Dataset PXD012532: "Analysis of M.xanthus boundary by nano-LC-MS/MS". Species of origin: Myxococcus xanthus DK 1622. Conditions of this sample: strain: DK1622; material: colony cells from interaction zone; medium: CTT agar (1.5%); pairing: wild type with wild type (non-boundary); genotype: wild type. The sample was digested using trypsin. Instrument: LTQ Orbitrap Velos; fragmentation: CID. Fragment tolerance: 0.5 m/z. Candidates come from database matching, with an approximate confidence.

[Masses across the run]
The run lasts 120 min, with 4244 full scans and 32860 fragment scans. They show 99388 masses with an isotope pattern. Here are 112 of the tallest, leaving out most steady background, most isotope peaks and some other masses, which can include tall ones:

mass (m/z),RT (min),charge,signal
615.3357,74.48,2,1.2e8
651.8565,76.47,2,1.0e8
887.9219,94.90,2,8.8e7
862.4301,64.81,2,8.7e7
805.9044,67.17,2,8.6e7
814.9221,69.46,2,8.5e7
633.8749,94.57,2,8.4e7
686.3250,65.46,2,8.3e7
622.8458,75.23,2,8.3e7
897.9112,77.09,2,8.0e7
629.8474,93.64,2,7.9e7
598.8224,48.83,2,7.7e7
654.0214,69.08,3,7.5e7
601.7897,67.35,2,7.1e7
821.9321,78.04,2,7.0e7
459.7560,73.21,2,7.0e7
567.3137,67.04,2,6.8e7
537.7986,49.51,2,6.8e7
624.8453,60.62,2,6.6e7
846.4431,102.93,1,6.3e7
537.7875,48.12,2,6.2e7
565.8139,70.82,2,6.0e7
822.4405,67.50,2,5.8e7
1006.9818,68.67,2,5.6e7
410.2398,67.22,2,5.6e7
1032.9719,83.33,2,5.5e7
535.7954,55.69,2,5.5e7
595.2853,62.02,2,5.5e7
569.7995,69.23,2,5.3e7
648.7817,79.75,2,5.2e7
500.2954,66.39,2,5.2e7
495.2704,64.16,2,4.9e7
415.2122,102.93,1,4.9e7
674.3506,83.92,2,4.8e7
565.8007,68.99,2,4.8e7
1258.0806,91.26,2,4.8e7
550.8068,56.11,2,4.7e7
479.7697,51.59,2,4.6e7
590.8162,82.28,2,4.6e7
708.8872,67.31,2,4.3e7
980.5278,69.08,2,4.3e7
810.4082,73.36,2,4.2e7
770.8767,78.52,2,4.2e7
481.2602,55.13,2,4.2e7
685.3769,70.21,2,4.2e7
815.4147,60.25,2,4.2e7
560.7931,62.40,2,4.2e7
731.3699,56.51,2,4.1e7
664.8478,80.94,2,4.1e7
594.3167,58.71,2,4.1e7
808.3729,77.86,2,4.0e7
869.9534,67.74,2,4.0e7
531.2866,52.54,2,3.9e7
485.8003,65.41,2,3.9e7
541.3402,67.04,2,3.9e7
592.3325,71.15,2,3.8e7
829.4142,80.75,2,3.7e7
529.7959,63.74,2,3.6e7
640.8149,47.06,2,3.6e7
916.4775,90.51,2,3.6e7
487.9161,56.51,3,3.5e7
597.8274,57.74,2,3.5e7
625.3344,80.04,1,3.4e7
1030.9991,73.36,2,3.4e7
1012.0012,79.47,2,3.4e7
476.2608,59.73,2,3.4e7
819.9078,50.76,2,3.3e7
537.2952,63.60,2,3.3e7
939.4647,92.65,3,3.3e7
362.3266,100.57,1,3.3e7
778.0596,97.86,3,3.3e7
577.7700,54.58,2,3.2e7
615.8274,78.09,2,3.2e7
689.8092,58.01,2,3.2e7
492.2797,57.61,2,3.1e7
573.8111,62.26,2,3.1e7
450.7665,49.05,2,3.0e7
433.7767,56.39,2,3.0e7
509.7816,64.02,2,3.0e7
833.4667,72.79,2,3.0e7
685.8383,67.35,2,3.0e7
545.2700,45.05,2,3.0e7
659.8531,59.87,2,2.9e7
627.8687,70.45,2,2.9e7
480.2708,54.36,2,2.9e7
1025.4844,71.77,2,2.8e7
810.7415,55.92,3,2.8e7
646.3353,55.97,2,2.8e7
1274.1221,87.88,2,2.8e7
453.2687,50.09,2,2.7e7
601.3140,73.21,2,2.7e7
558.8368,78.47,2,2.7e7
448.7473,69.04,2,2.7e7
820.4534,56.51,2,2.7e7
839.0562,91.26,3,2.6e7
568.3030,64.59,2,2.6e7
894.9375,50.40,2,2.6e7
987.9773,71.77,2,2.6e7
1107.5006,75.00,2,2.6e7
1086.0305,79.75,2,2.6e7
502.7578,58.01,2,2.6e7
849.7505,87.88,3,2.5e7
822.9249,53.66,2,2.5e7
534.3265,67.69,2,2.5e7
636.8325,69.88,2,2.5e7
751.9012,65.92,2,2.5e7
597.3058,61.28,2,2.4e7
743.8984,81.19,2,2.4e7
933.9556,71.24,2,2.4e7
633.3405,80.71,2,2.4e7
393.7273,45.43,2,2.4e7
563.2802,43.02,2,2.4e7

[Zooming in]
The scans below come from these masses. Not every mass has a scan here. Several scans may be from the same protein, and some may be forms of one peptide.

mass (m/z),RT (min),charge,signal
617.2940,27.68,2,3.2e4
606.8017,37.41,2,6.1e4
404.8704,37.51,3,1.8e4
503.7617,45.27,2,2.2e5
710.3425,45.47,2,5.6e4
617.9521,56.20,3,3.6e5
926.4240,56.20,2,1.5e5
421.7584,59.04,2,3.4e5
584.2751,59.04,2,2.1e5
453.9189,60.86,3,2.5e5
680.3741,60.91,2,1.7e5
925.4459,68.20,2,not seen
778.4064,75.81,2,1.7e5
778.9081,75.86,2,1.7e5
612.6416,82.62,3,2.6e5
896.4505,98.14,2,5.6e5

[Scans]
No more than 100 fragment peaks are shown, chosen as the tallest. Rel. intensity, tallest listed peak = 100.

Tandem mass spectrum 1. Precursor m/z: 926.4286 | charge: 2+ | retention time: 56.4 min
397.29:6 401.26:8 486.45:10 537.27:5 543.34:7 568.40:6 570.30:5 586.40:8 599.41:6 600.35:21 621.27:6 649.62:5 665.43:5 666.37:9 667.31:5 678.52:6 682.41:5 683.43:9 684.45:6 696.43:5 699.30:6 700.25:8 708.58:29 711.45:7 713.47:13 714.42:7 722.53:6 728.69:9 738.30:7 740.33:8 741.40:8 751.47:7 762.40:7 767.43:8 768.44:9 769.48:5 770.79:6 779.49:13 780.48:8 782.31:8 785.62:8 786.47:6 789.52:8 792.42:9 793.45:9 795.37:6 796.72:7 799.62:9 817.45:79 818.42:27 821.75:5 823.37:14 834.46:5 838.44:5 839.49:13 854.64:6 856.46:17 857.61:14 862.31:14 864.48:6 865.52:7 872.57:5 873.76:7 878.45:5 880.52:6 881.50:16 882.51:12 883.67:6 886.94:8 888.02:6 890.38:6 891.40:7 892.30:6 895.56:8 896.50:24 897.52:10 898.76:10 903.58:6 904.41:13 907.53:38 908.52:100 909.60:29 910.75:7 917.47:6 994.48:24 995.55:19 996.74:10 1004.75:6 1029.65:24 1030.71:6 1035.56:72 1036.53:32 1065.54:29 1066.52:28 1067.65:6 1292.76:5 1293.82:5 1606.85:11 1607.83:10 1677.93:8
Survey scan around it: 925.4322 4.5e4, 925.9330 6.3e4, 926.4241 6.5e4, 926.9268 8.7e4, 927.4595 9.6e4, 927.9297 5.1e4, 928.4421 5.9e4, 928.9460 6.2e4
Ranking:
* GTYDMVRPDGTHFEAR (confident)
Annotation: 568.40 (b5); 708.58 (y12++); 795.37 (a7); 817.45 (y7); 818.42 (y7 M+1); 823.37 (b7); 839.49 (b15++); 903.58 (b8-NH3); 917.47 (prec-H2O++); 1029.65 (y9); 1030.71 (y9 M+1); 1035.56 (b9); 1036.53 (b9 M+1); 1606.85 (b14); 1607.83 (b14 M+1); 1677.93 (b15)

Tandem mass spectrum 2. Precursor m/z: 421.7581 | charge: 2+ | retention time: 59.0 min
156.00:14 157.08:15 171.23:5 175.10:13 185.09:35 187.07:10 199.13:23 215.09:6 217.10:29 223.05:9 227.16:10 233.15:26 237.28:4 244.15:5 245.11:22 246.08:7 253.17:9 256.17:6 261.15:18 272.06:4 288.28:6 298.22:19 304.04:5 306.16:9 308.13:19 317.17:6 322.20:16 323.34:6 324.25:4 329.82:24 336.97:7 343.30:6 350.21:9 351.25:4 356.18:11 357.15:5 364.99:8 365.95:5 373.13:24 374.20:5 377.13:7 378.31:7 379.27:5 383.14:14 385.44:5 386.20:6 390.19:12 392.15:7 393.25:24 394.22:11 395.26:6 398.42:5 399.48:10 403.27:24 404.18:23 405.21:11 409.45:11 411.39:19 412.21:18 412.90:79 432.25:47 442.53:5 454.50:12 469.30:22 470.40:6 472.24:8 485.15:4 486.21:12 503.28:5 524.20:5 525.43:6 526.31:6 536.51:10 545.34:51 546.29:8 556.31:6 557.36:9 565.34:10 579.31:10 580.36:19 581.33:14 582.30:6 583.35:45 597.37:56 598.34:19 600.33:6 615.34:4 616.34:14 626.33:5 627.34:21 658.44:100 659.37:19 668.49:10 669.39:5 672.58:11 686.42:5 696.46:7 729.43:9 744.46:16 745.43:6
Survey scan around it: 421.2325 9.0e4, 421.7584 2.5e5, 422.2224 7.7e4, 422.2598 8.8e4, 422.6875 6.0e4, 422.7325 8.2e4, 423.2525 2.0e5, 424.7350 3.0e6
Ranking:
* LALIDAAR (confident)
Annotation: 157.08 (a2 or y1-H2O); 175.10 (y1); 185.09 (b2); 298.22 (b3); 317.17 (y3); 329.82 (y6++); 411.39 (b4); 412.90 (prec-H2O++); 432.25 (y4); 545.34 (y5); 546.29 (y5 M+1); 597.37 (b6); 598.34 (b6 M+1); 658.44 (y6); 659.37 (y6 M+1); 668.49 (b7); 669.39 (b7 M+1); 729.43 (y7)

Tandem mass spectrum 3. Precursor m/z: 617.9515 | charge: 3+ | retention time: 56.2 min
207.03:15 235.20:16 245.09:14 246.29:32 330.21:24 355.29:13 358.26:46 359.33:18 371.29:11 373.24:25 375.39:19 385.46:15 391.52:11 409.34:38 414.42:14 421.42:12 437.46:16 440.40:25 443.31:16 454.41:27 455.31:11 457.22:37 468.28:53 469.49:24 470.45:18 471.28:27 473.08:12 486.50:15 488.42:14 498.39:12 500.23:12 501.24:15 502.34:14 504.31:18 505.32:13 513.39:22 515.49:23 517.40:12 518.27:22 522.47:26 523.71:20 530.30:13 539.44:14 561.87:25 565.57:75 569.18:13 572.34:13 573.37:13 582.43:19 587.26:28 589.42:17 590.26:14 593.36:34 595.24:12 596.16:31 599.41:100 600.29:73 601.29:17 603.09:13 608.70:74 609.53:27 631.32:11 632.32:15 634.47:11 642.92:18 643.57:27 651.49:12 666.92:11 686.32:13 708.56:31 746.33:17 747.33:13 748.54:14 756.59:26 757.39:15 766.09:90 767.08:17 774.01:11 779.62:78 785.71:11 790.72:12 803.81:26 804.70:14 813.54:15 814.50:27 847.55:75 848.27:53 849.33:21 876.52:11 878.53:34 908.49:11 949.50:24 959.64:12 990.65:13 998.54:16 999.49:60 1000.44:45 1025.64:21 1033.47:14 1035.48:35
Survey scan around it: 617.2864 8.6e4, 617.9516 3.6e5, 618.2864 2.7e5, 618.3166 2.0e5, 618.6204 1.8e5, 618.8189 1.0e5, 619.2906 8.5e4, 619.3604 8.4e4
Ranking:
* GTYDMVRPDGTHFEAR (confident)
Annotation: 246.29 (y2); 375.39 (y3); 409.34 (y7++); 515.49 (y9++); 518.27 (b9++); 522.47 (y4); 565.57 (y14+++); 593.36 (y10++); 642.92 (y11++); 708.56 (y12++); 766.09 (y13++); 803.81 (b14++); 847.55 (y14++); 1035.48 (b9)

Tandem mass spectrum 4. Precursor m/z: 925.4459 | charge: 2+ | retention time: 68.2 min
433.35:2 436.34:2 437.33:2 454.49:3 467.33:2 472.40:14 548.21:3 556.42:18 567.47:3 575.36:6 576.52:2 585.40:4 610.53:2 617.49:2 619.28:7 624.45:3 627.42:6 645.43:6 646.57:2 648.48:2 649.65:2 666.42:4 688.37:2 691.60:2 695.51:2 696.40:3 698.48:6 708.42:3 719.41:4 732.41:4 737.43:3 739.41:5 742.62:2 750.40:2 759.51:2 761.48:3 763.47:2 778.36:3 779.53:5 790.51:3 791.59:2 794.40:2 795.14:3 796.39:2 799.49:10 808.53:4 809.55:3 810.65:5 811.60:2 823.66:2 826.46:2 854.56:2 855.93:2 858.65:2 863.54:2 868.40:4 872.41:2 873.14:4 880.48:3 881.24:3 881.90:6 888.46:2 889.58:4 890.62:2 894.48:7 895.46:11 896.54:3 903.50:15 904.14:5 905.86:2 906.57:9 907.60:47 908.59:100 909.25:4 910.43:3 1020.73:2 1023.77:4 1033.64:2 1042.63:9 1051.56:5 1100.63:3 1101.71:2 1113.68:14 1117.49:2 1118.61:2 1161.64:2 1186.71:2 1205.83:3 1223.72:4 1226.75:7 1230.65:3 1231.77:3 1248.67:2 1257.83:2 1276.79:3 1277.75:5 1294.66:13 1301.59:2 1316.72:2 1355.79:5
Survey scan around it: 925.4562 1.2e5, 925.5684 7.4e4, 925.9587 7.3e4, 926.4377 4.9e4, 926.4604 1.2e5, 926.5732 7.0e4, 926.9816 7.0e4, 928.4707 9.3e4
Ranking:
* MYTVEIANEGDAPAQLK (confident)
Annotation: 556.42 (y5); 624.45 (b5); 627.42 (y6); 719.41 (b6-H2O); 737.43 (b6); 790.51 (b7-H2O); 799.49 (y8); 808.53 (b7); 809.55 (b7 M+1); 894.48 (a8); 1033.64 (b9-H2O); 1042.63 (y10); 1051.56 (b9); 1113.68 (y11); 1223.72 (b11); 1226.75 (y12); 1294.66 (b12); 1355.79 (y13)

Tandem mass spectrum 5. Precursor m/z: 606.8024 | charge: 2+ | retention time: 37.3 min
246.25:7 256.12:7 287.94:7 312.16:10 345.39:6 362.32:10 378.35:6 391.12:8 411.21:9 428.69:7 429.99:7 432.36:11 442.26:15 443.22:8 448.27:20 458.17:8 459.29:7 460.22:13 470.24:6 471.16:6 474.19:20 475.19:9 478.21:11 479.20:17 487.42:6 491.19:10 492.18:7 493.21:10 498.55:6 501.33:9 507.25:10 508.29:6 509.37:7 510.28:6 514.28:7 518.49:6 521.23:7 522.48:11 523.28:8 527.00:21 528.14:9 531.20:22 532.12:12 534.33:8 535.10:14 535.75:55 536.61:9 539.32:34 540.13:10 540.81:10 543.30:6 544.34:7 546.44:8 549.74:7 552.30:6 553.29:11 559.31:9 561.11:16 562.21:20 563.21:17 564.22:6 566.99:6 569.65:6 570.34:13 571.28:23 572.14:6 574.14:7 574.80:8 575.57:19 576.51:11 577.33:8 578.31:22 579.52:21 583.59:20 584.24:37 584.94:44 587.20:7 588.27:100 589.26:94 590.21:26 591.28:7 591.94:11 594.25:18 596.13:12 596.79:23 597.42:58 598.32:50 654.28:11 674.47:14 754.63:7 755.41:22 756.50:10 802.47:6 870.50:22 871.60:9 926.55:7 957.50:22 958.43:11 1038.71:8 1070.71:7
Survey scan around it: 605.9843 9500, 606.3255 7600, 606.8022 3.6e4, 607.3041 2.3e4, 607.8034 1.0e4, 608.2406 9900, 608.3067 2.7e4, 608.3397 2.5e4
Ranking:
* AALSDTDGAVHR (confident)
Annotation: 256.12 (b3); 312.16 (y2); 378.35 (y7++); 411.21 (y3); 458.17 (b5); 535.75 (y10++); 539.32 (y5); 540.13 (y5 M+1); 559.31 (b6); 571.28 (y11++); 597.42 (prec-H2O++); 654.28 (y6); 674.47 (b7); 755.41 (y7); 756.50 (y7 M+1); 802.47 (b9); 870.50 (y8); 871.60 (y8 M+1); 957.50 (y9); 958.43 (y9 M+1); 1038.71 (b11)

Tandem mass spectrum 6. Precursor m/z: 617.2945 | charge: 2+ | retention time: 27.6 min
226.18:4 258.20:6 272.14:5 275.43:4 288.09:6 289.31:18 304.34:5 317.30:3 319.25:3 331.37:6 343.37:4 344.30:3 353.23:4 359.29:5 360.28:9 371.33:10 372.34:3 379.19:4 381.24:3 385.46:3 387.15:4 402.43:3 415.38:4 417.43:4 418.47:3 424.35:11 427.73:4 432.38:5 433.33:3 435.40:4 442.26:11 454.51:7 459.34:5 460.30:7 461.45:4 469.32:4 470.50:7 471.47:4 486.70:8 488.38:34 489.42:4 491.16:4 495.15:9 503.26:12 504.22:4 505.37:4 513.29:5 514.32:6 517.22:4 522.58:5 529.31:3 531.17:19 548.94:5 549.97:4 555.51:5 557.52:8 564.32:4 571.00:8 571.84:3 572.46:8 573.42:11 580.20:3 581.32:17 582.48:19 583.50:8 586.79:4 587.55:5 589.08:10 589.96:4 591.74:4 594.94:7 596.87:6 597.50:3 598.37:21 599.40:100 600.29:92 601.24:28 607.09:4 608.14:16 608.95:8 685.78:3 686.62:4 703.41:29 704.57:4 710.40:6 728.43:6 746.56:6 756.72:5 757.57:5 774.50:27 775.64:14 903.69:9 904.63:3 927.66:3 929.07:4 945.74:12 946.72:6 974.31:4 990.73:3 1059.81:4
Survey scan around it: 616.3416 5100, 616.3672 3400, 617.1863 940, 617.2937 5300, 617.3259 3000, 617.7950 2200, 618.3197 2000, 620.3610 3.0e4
Ranking:
* ATASEASQQANR (confident)
Annotation: 226.18 (b3-H2O); 289.31 (y2); 331.37 (b4); 360.28 (y3); 432.38 (a5); 442.26 (b5-H2O); 460.30 (b5); 488.38 (y4); 489.42 (y4 M+1); 513.29 (b6-H2O); 598.37 (y5-H2O); 599.40 (y5-NH3); 703.41 (y6); 704.57 (y6 M+1); 728.43 (b8-H2O); 774.50 (y7); 775.64 (y7 M+1)

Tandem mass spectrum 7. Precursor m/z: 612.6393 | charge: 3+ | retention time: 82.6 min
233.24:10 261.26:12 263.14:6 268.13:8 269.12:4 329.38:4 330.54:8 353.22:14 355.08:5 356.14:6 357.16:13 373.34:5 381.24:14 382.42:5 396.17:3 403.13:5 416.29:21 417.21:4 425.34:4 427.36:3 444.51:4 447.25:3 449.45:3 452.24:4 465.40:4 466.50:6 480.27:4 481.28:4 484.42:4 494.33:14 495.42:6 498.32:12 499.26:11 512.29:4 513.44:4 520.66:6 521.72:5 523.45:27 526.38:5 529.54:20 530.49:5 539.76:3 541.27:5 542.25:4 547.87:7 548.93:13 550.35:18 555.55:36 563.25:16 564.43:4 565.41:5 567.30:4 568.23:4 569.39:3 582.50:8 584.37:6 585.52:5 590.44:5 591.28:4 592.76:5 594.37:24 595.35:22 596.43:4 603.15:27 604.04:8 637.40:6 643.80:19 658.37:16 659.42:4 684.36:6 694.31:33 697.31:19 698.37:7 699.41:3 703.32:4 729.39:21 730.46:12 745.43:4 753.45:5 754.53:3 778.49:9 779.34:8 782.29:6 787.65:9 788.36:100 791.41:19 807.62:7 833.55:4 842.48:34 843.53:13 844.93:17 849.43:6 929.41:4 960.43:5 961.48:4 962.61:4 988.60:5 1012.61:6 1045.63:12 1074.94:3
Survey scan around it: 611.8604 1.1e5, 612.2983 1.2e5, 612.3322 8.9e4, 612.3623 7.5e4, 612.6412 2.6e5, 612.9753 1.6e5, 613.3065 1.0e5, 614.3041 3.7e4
Ranking:
* HAPGEAPMPVAEVFEVR (confident)
Annotation: 494.33 (b10++); 523.45 (y9++); 550.35 (y4); 563.25 (b6); 564.43 (b6 M+1); 594.37 (b12++); 643.80 (b13++); 778.49 (y6); 791.41 (b8); 849.43 (y7); 1045.63 (y9)

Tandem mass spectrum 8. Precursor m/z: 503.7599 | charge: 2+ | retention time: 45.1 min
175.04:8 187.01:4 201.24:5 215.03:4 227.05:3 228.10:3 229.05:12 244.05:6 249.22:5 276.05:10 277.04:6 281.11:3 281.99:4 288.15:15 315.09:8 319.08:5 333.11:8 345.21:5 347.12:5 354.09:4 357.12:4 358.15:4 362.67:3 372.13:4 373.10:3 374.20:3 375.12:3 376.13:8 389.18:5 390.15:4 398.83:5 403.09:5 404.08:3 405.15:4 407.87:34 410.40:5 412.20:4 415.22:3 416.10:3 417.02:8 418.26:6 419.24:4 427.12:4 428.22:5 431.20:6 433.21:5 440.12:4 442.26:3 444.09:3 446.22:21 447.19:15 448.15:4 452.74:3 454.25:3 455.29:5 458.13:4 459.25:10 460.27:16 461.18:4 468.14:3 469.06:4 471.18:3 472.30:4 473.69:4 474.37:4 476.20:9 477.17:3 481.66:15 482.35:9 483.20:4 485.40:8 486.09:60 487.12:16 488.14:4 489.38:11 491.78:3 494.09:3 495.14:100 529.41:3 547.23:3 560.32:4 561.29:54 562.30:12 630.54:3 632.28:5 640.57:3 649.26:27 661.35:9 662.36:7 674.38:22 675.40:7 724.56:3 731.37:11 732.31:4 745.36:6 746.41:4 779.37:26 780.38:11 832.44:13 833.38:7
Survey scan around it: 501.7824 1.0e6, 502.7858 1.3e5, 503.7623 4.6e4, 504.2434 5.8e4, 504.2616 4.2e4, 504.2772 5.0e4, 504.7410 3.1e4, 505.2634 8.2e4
Ranking:
* SSSAITDGIR (confident)
Annotation: 244.05 (b3-H2O); 288.15 (y2); 315.09 (b4-H2O); 333.11 (b4); 345.21 (y3); 407.87 (y8-H2O++); 417.02 (y8++); 428.22 (b5-H2O); 442.26 (y4-H2O); 446.22 (b5); 460.27 (y4); 461.18 (y4 M+1); 495.14 (prec-H2O++); 547.23 (b6); 561.29 (y5); 562.30 (y5 M+1); 674.38 (y6); 675.40 (y6 M+1); 832.44 (y8 or b9)

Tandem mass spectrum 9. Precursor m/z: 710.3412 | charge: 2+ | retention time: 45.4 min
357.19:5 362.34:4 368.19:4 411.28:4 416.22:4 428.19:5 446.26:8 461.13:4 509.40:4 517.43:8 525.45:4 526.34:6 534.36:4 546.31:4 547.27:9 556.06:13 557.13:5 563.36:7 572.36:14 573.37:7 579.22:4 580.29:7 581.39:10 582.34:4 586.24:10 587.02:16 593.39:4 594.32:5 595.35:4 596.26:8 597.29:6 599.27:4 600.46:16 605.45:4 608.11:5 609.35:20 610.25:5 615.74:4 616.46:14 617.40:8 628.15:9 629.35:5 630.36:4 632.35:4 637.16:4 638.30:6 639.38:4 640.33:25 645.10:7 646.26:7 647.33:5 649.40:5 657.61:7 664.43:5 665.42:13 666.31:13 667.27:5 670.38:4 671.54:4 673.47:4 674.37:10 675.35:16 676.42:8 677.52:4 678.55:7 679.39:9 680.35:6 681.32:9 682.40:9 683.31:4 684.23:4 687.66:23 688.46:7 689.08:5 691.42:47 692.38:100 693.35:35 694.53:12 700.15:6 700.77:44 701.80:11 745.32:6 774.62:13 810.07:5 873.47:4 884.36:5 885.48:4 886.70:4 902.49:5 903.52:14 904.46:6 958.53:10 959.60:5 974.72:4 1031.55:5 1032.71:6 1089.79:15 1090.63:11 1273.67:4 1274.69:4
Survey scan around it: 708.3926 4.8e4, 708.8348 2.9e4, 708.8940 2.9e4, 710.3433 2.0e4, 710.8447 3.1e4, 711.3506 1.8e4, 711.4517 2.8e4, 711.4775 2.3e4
Ranking:
* MAQGEEVQTGELK (confident)
Annotation: 446.26 (y4); 517.43 (b5); 547.27 (y5); 609.35 (y11++); 675.35 (y6); 676.42 (y6 M+1); 745.32 (b7); 774.62 (y7); 873.47 (b8); 903.52 (y8); 904.46 (y8 M+1); 1031.55 (b10); 1032.71 (y9); 1089.79 (y10); 1090.63 (y10 M+1); 1273.67 (b12)

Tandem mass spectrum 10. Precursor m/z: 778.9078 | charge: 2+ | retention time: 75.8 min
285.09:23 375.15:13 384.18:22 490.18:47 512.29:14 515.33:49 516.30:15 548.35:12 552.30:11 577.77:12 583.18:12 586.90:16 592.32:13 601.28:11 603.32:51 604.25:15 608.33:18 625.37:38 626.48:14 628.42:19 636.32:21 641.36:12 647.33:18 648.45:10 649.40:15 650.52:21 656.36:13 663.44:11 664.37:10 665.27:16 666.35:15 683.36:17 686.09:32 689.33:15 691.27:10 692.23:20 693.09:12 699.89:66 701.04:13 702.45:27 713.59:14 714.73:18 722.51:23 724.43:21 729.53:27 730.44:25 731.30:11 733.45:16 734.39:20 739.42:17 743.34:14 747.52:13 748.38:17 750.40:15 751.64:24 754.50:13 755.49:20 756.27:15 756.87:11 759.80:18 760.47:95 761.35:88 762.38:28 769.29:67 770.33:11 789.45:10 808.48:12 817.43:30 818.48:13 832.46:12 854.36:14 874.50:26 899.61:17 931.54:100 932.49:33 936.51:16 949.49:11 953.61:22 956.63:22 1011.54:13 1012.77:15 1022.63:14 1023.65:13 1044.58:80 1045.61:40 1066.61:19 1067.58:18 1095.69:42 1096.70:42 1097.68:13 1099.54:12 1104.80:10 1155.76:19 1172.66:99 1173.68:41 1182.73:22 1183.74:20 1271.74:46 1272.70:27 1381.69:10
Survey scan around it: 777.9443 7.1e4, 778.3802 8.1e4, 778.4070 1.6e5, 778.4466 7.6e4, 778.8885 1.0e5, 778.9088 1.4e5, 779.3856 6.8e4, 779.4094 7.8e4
Ranking:
* GQVVQLNDVLDEAR with an M+1 precursor (confident)
Annotation: 285.09 (b3); 375.15 (y3); 384.18 (b4); 490.18 (y4); 512.29 (b5); 586.90 (y10++); 603.32 (y5); 604.25 (y5 M+1); 608.33 (b6-NH3); 625.37 (b6); 626.48 (b6 M+1); 686.09 (y12++); 702.45 (y6); 739.42 (b7); 769.29 (prec-H2O++); 817.43 (y7); 818.48 (y7 M+1); 931.54 (y8); 932.49 (y8 M+1); 936.51 (b9-NH3); 953.61 (b9); 1044.58 (y9); 1045.61 (y9 M+1); 1066.61 (b10); 1172.66 (y10); 1173.68 (y10 M+1); 1271.74 (y11); 1272.70 (y11 M+1); 1381.69 (b13)

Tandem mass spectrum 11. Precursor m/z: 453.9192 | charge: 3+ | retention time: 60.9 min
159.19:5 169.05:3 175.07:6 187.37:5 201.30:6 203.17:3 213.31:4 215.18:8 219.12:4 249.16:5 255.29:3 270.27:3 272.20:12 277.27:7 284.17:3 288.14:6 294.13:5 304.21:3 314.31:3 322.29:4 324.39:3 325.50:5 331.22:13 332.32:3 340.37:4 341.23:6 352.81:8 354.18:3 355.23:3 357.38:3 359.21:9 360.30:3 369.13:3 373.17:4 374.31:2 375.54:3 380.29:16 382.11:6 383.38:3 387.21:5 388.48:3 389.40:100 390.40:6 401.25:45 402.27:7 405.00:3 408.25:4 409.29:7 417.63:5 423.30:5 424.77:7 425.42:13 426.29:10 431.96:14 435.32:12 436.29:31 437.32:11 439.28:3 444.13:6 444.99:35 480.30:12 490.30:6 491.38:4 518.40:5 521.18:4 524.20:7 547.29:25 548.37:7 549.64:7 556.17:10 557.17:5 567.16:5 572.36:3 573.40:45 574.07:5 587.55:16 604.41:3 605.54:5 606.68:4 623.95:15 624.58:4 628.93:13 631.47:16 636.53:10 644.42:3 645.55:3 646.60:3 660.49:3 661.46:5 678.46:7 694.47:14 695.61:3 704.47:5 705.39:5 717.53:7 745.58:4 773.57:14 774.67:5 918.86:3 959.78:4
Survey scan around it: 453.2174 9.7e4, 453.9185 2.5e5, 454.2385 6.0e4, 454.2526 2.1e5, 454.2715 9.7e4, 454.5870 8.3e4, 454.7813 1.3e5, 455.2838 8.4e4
Ranking:
* ITVKPAYWPER (confident)
Annotation: 159.19 (Imm-W); 215.18 (b2); 304.21 (y2); 314.31 (b3); 401.25 (y3); 402.27 (y3 M+1); 425.42 (b4-NH3); 480.30 (b8++); 573.40 (y9++); 587.55 (y4); 623.95 (y10++); 773.57 (b7); 774.67 (b7 M+1)

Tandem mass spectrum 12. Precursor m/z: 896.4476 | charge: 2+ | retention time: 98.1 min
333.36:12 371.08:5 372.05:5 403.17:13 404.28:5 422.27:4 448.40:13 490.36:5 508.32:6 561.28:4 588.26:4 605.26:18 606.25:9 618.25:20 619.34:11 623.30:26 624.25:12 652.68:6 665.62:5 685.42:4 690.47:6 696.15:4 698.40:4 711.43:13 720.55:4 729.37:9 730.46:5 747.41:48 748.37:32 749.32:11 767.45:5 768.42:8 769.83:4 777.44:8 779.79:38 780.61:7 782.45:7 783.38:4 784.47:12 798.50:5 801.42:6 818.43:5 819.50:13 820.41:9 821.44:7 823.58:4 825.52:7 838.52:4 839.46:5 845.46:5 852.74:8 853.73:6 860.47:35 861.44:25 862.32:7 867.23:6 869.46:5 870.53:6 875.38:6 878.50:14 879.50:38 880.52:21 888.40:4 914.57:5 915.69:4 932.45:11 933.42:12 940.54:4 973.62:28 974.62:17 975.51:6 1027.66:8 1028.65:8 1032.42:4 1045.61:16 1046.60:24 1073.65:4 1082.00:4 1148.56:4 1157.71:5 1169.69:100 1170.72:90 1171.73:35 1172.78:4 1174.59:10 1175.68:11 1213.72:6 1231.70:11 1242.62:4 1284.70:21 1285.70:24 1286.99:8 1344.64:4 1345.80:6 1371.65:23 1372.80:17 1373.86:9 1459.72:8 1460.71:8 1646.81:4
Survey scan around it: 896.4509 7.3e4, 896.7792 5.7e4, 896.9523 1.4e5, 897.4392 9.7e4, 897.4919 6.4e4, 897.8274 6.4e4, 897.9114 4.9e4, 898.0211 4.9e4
Ranking:
* FSWSDPVLIEGLDWK (confident)
Annotation: 333.36 (y2); 403.17 (b3-H2O); 448.40 (y3); 490.36 (b4-H2O); 508.32 (b4); 561.28 (y4); 605.26 (b5-H2O); 606.25 (b5-H2O M+1); 618.25 (y5); 623.30 (b5); 624.25 (b5 M+1); 729.37 (y6-H2O); 747.41 (y6); 779.79 (y13++); 801.42 (b7-H2O); 819.50 (b7); 860.47 (y7); 914.57 (b8-H2O); 932.45 (b8); 973.62 (y8); 974.62 (y8 M+1); 1027.66 (b9-H2O); 1045.61 (b9); 1169.69 (y10); 1170.72 (y10 M+1); 1174.59 (b10); 1213.72 (b11-H2O); 1231.70 (b11); 1284.70 (y11); 1344.64 (b12); 1371.65 (y12); 1372.80 (y12 M+1); 1459.72 (b13); 1460.71 (b13 M+1)

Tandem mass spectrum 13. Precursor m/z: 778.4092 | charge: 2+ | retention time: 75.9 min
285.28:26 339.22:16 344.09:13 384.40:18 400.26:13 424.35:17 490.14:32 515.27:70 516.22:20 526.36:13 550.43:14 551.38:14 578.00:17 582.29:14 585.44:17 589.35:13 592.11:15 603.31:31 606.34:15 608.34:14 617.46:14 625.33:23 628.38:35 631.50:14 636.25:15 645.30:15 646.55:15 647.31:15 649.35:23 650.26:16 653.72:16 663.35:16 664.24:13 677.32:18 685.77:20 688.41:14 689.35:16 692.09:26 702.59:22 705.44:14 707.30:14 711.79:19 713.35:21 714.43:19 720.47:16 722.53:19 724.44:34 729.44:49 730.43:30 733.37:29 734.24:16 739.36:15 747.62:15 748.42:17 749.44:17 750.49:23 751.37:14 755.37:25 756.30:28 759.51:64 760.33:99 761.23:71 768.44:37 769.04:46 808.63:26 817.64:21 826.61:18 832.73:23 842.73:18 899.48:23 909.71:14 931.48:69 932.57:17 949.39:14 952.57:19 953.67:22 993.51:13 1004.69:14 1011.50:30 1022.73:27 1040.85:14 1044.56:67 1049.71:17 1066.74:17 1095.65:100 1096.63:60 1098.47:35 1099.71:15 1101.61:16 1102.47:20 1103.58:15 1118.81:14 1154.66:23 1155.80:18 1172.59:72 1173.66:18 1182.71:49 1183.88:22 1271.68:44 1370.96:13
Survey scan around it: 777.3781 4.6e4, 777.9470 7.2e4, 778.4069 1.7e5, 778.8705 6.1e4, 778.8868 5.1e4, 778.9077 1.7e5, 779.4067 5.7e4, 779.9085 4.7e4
Ranking:
* GQVVQLNDVLDEAR (confident)
Annotation: 285.28 (b3); 490.14 (y4); 603.31 (y5); 608.34 (b6-NH3); 625.33 (b6); 739.36 (b7); 931.48 (y8); 932.57 (y8 M+1); 1044.56 (y9); 1172.59 (y10); 1173.66 (y10 M+1); 1271.68 (y11)

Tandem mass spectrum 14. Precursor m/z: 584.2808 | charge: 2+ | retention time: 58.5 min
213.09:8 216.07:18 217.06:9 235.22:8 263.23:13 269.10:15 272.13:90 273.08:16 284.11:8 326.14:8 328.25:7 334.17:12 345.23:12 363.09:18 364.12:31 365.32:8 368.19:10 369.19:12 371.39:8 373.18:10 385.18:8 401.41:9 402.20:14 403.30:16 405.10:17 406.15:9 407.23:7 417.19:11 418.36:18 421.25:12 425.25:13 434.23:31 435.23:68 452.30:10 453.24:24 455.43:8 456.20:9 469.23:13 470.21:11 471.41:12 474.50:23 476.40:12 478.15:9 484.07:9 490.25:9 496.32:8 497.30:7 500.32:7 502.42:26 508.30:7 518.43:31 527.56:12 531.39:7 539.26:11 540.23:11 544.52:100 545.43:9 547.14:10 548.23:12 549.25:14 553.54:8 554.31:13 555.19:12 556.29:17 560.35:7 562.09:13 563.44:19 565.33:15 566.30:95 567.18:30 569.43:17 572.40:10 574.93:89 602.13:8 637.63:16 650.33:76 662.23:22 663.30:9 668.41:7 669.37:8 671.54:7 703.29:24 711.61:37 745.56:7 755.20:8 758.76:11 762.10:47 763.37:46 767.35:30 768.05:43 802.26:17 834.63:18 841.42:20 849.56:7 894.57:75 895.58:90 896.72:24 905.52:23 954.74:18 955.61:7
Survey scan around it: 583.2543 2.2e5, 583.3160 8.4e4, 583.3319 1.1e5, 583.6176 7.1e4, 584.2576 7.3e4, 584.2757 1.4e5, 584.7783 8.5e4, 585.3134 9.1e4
Ranking:
* FDAALSEMQR (confident)
Annotation: 235.22 (a2); 263.23 (b2); 334.17 (b3); 405.10 (b4); 417.19 (y3-NH3); 434.23 (y3); 453.24 (y8++); 500.32 (b5-H2O); 518.43 (b5); 650.33 (y5); 763.37 (y6); 905.52 (y8)

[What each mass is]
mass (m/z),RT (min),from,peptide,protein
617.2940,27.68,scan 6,ATASEASQQANR,secE
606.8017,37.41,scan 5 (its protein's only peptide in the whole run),AALSDTDGAVHR,Lipoprotein (Q1DBP9) (rests on one peptide)
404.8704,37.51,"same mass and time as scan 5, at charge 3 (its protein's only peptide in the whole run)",AALSDTDGAVHR,Lipoprotein (Q1DBP9) (rests on one peptide)
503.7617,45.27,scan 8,SSSAITDGIR,Protein ApaG (Q1DC35)
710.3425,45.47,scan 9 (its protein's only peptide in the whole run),MAQGEEVQTGELK,DNA repair protein (Q1D6G1) (rests on one peptide)
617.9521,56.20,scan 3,GTYDMVRPDGTHFEAR,Protein ApaG (Q1DC35)
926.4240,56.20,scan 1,GTYDMVRPDGTHFEAR,Protein ApaG (Q1DC35)
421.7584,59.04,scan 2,LALIDAAR,argS
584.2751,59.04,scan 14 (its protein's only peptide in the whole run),FDAALSEMQR,Beta-lactamase (Q1CYE9) (rests on one peptide)
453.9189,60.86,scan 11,ITVKPAYWPER,Protein ApaG (Q1DC35)
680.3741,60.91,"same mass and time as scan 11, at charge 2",ITVKPAYWPER,Protein ApaG (Q1DC35)
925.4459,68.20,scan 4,MYTVEIANEGDAPAQLK,Protein ApaG (Q1DC35)
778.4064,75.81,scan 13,GQVVQLNDVLDEAR,argS
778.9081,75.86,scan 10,GQVVQLNDVLDEAR with an M+1 precursor,argS
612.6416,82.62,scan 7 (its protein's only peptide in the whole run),HAPGEAPMPVAEVFEVR,SnoaL-like domain-containing protein (Q1D9P4) (rests on one peptide)
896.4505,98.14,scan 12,FSWSDPVLIEGLDWK,secE

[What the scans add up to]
- Scans 1, 3, 4, 8 and 11: 4 peptides of Protein ApaG (MXAN_1536, Q1DC35). These scans cover residues 2-22, 33-49 and 100-115 of its 128 residues.
- Scans 2, 10 and 13: 2 peptides of Arginine--tRNA ligase (argS, Q1D785). These scans cover residues 375-388 and 548-555 of its 573 residues.
- Scans 6 and 12: 2 peptides of Protein translocase subunit SecE (secE, Q1D7U9). These scans cover residues 2-13 and 48-62 of its 147 residues.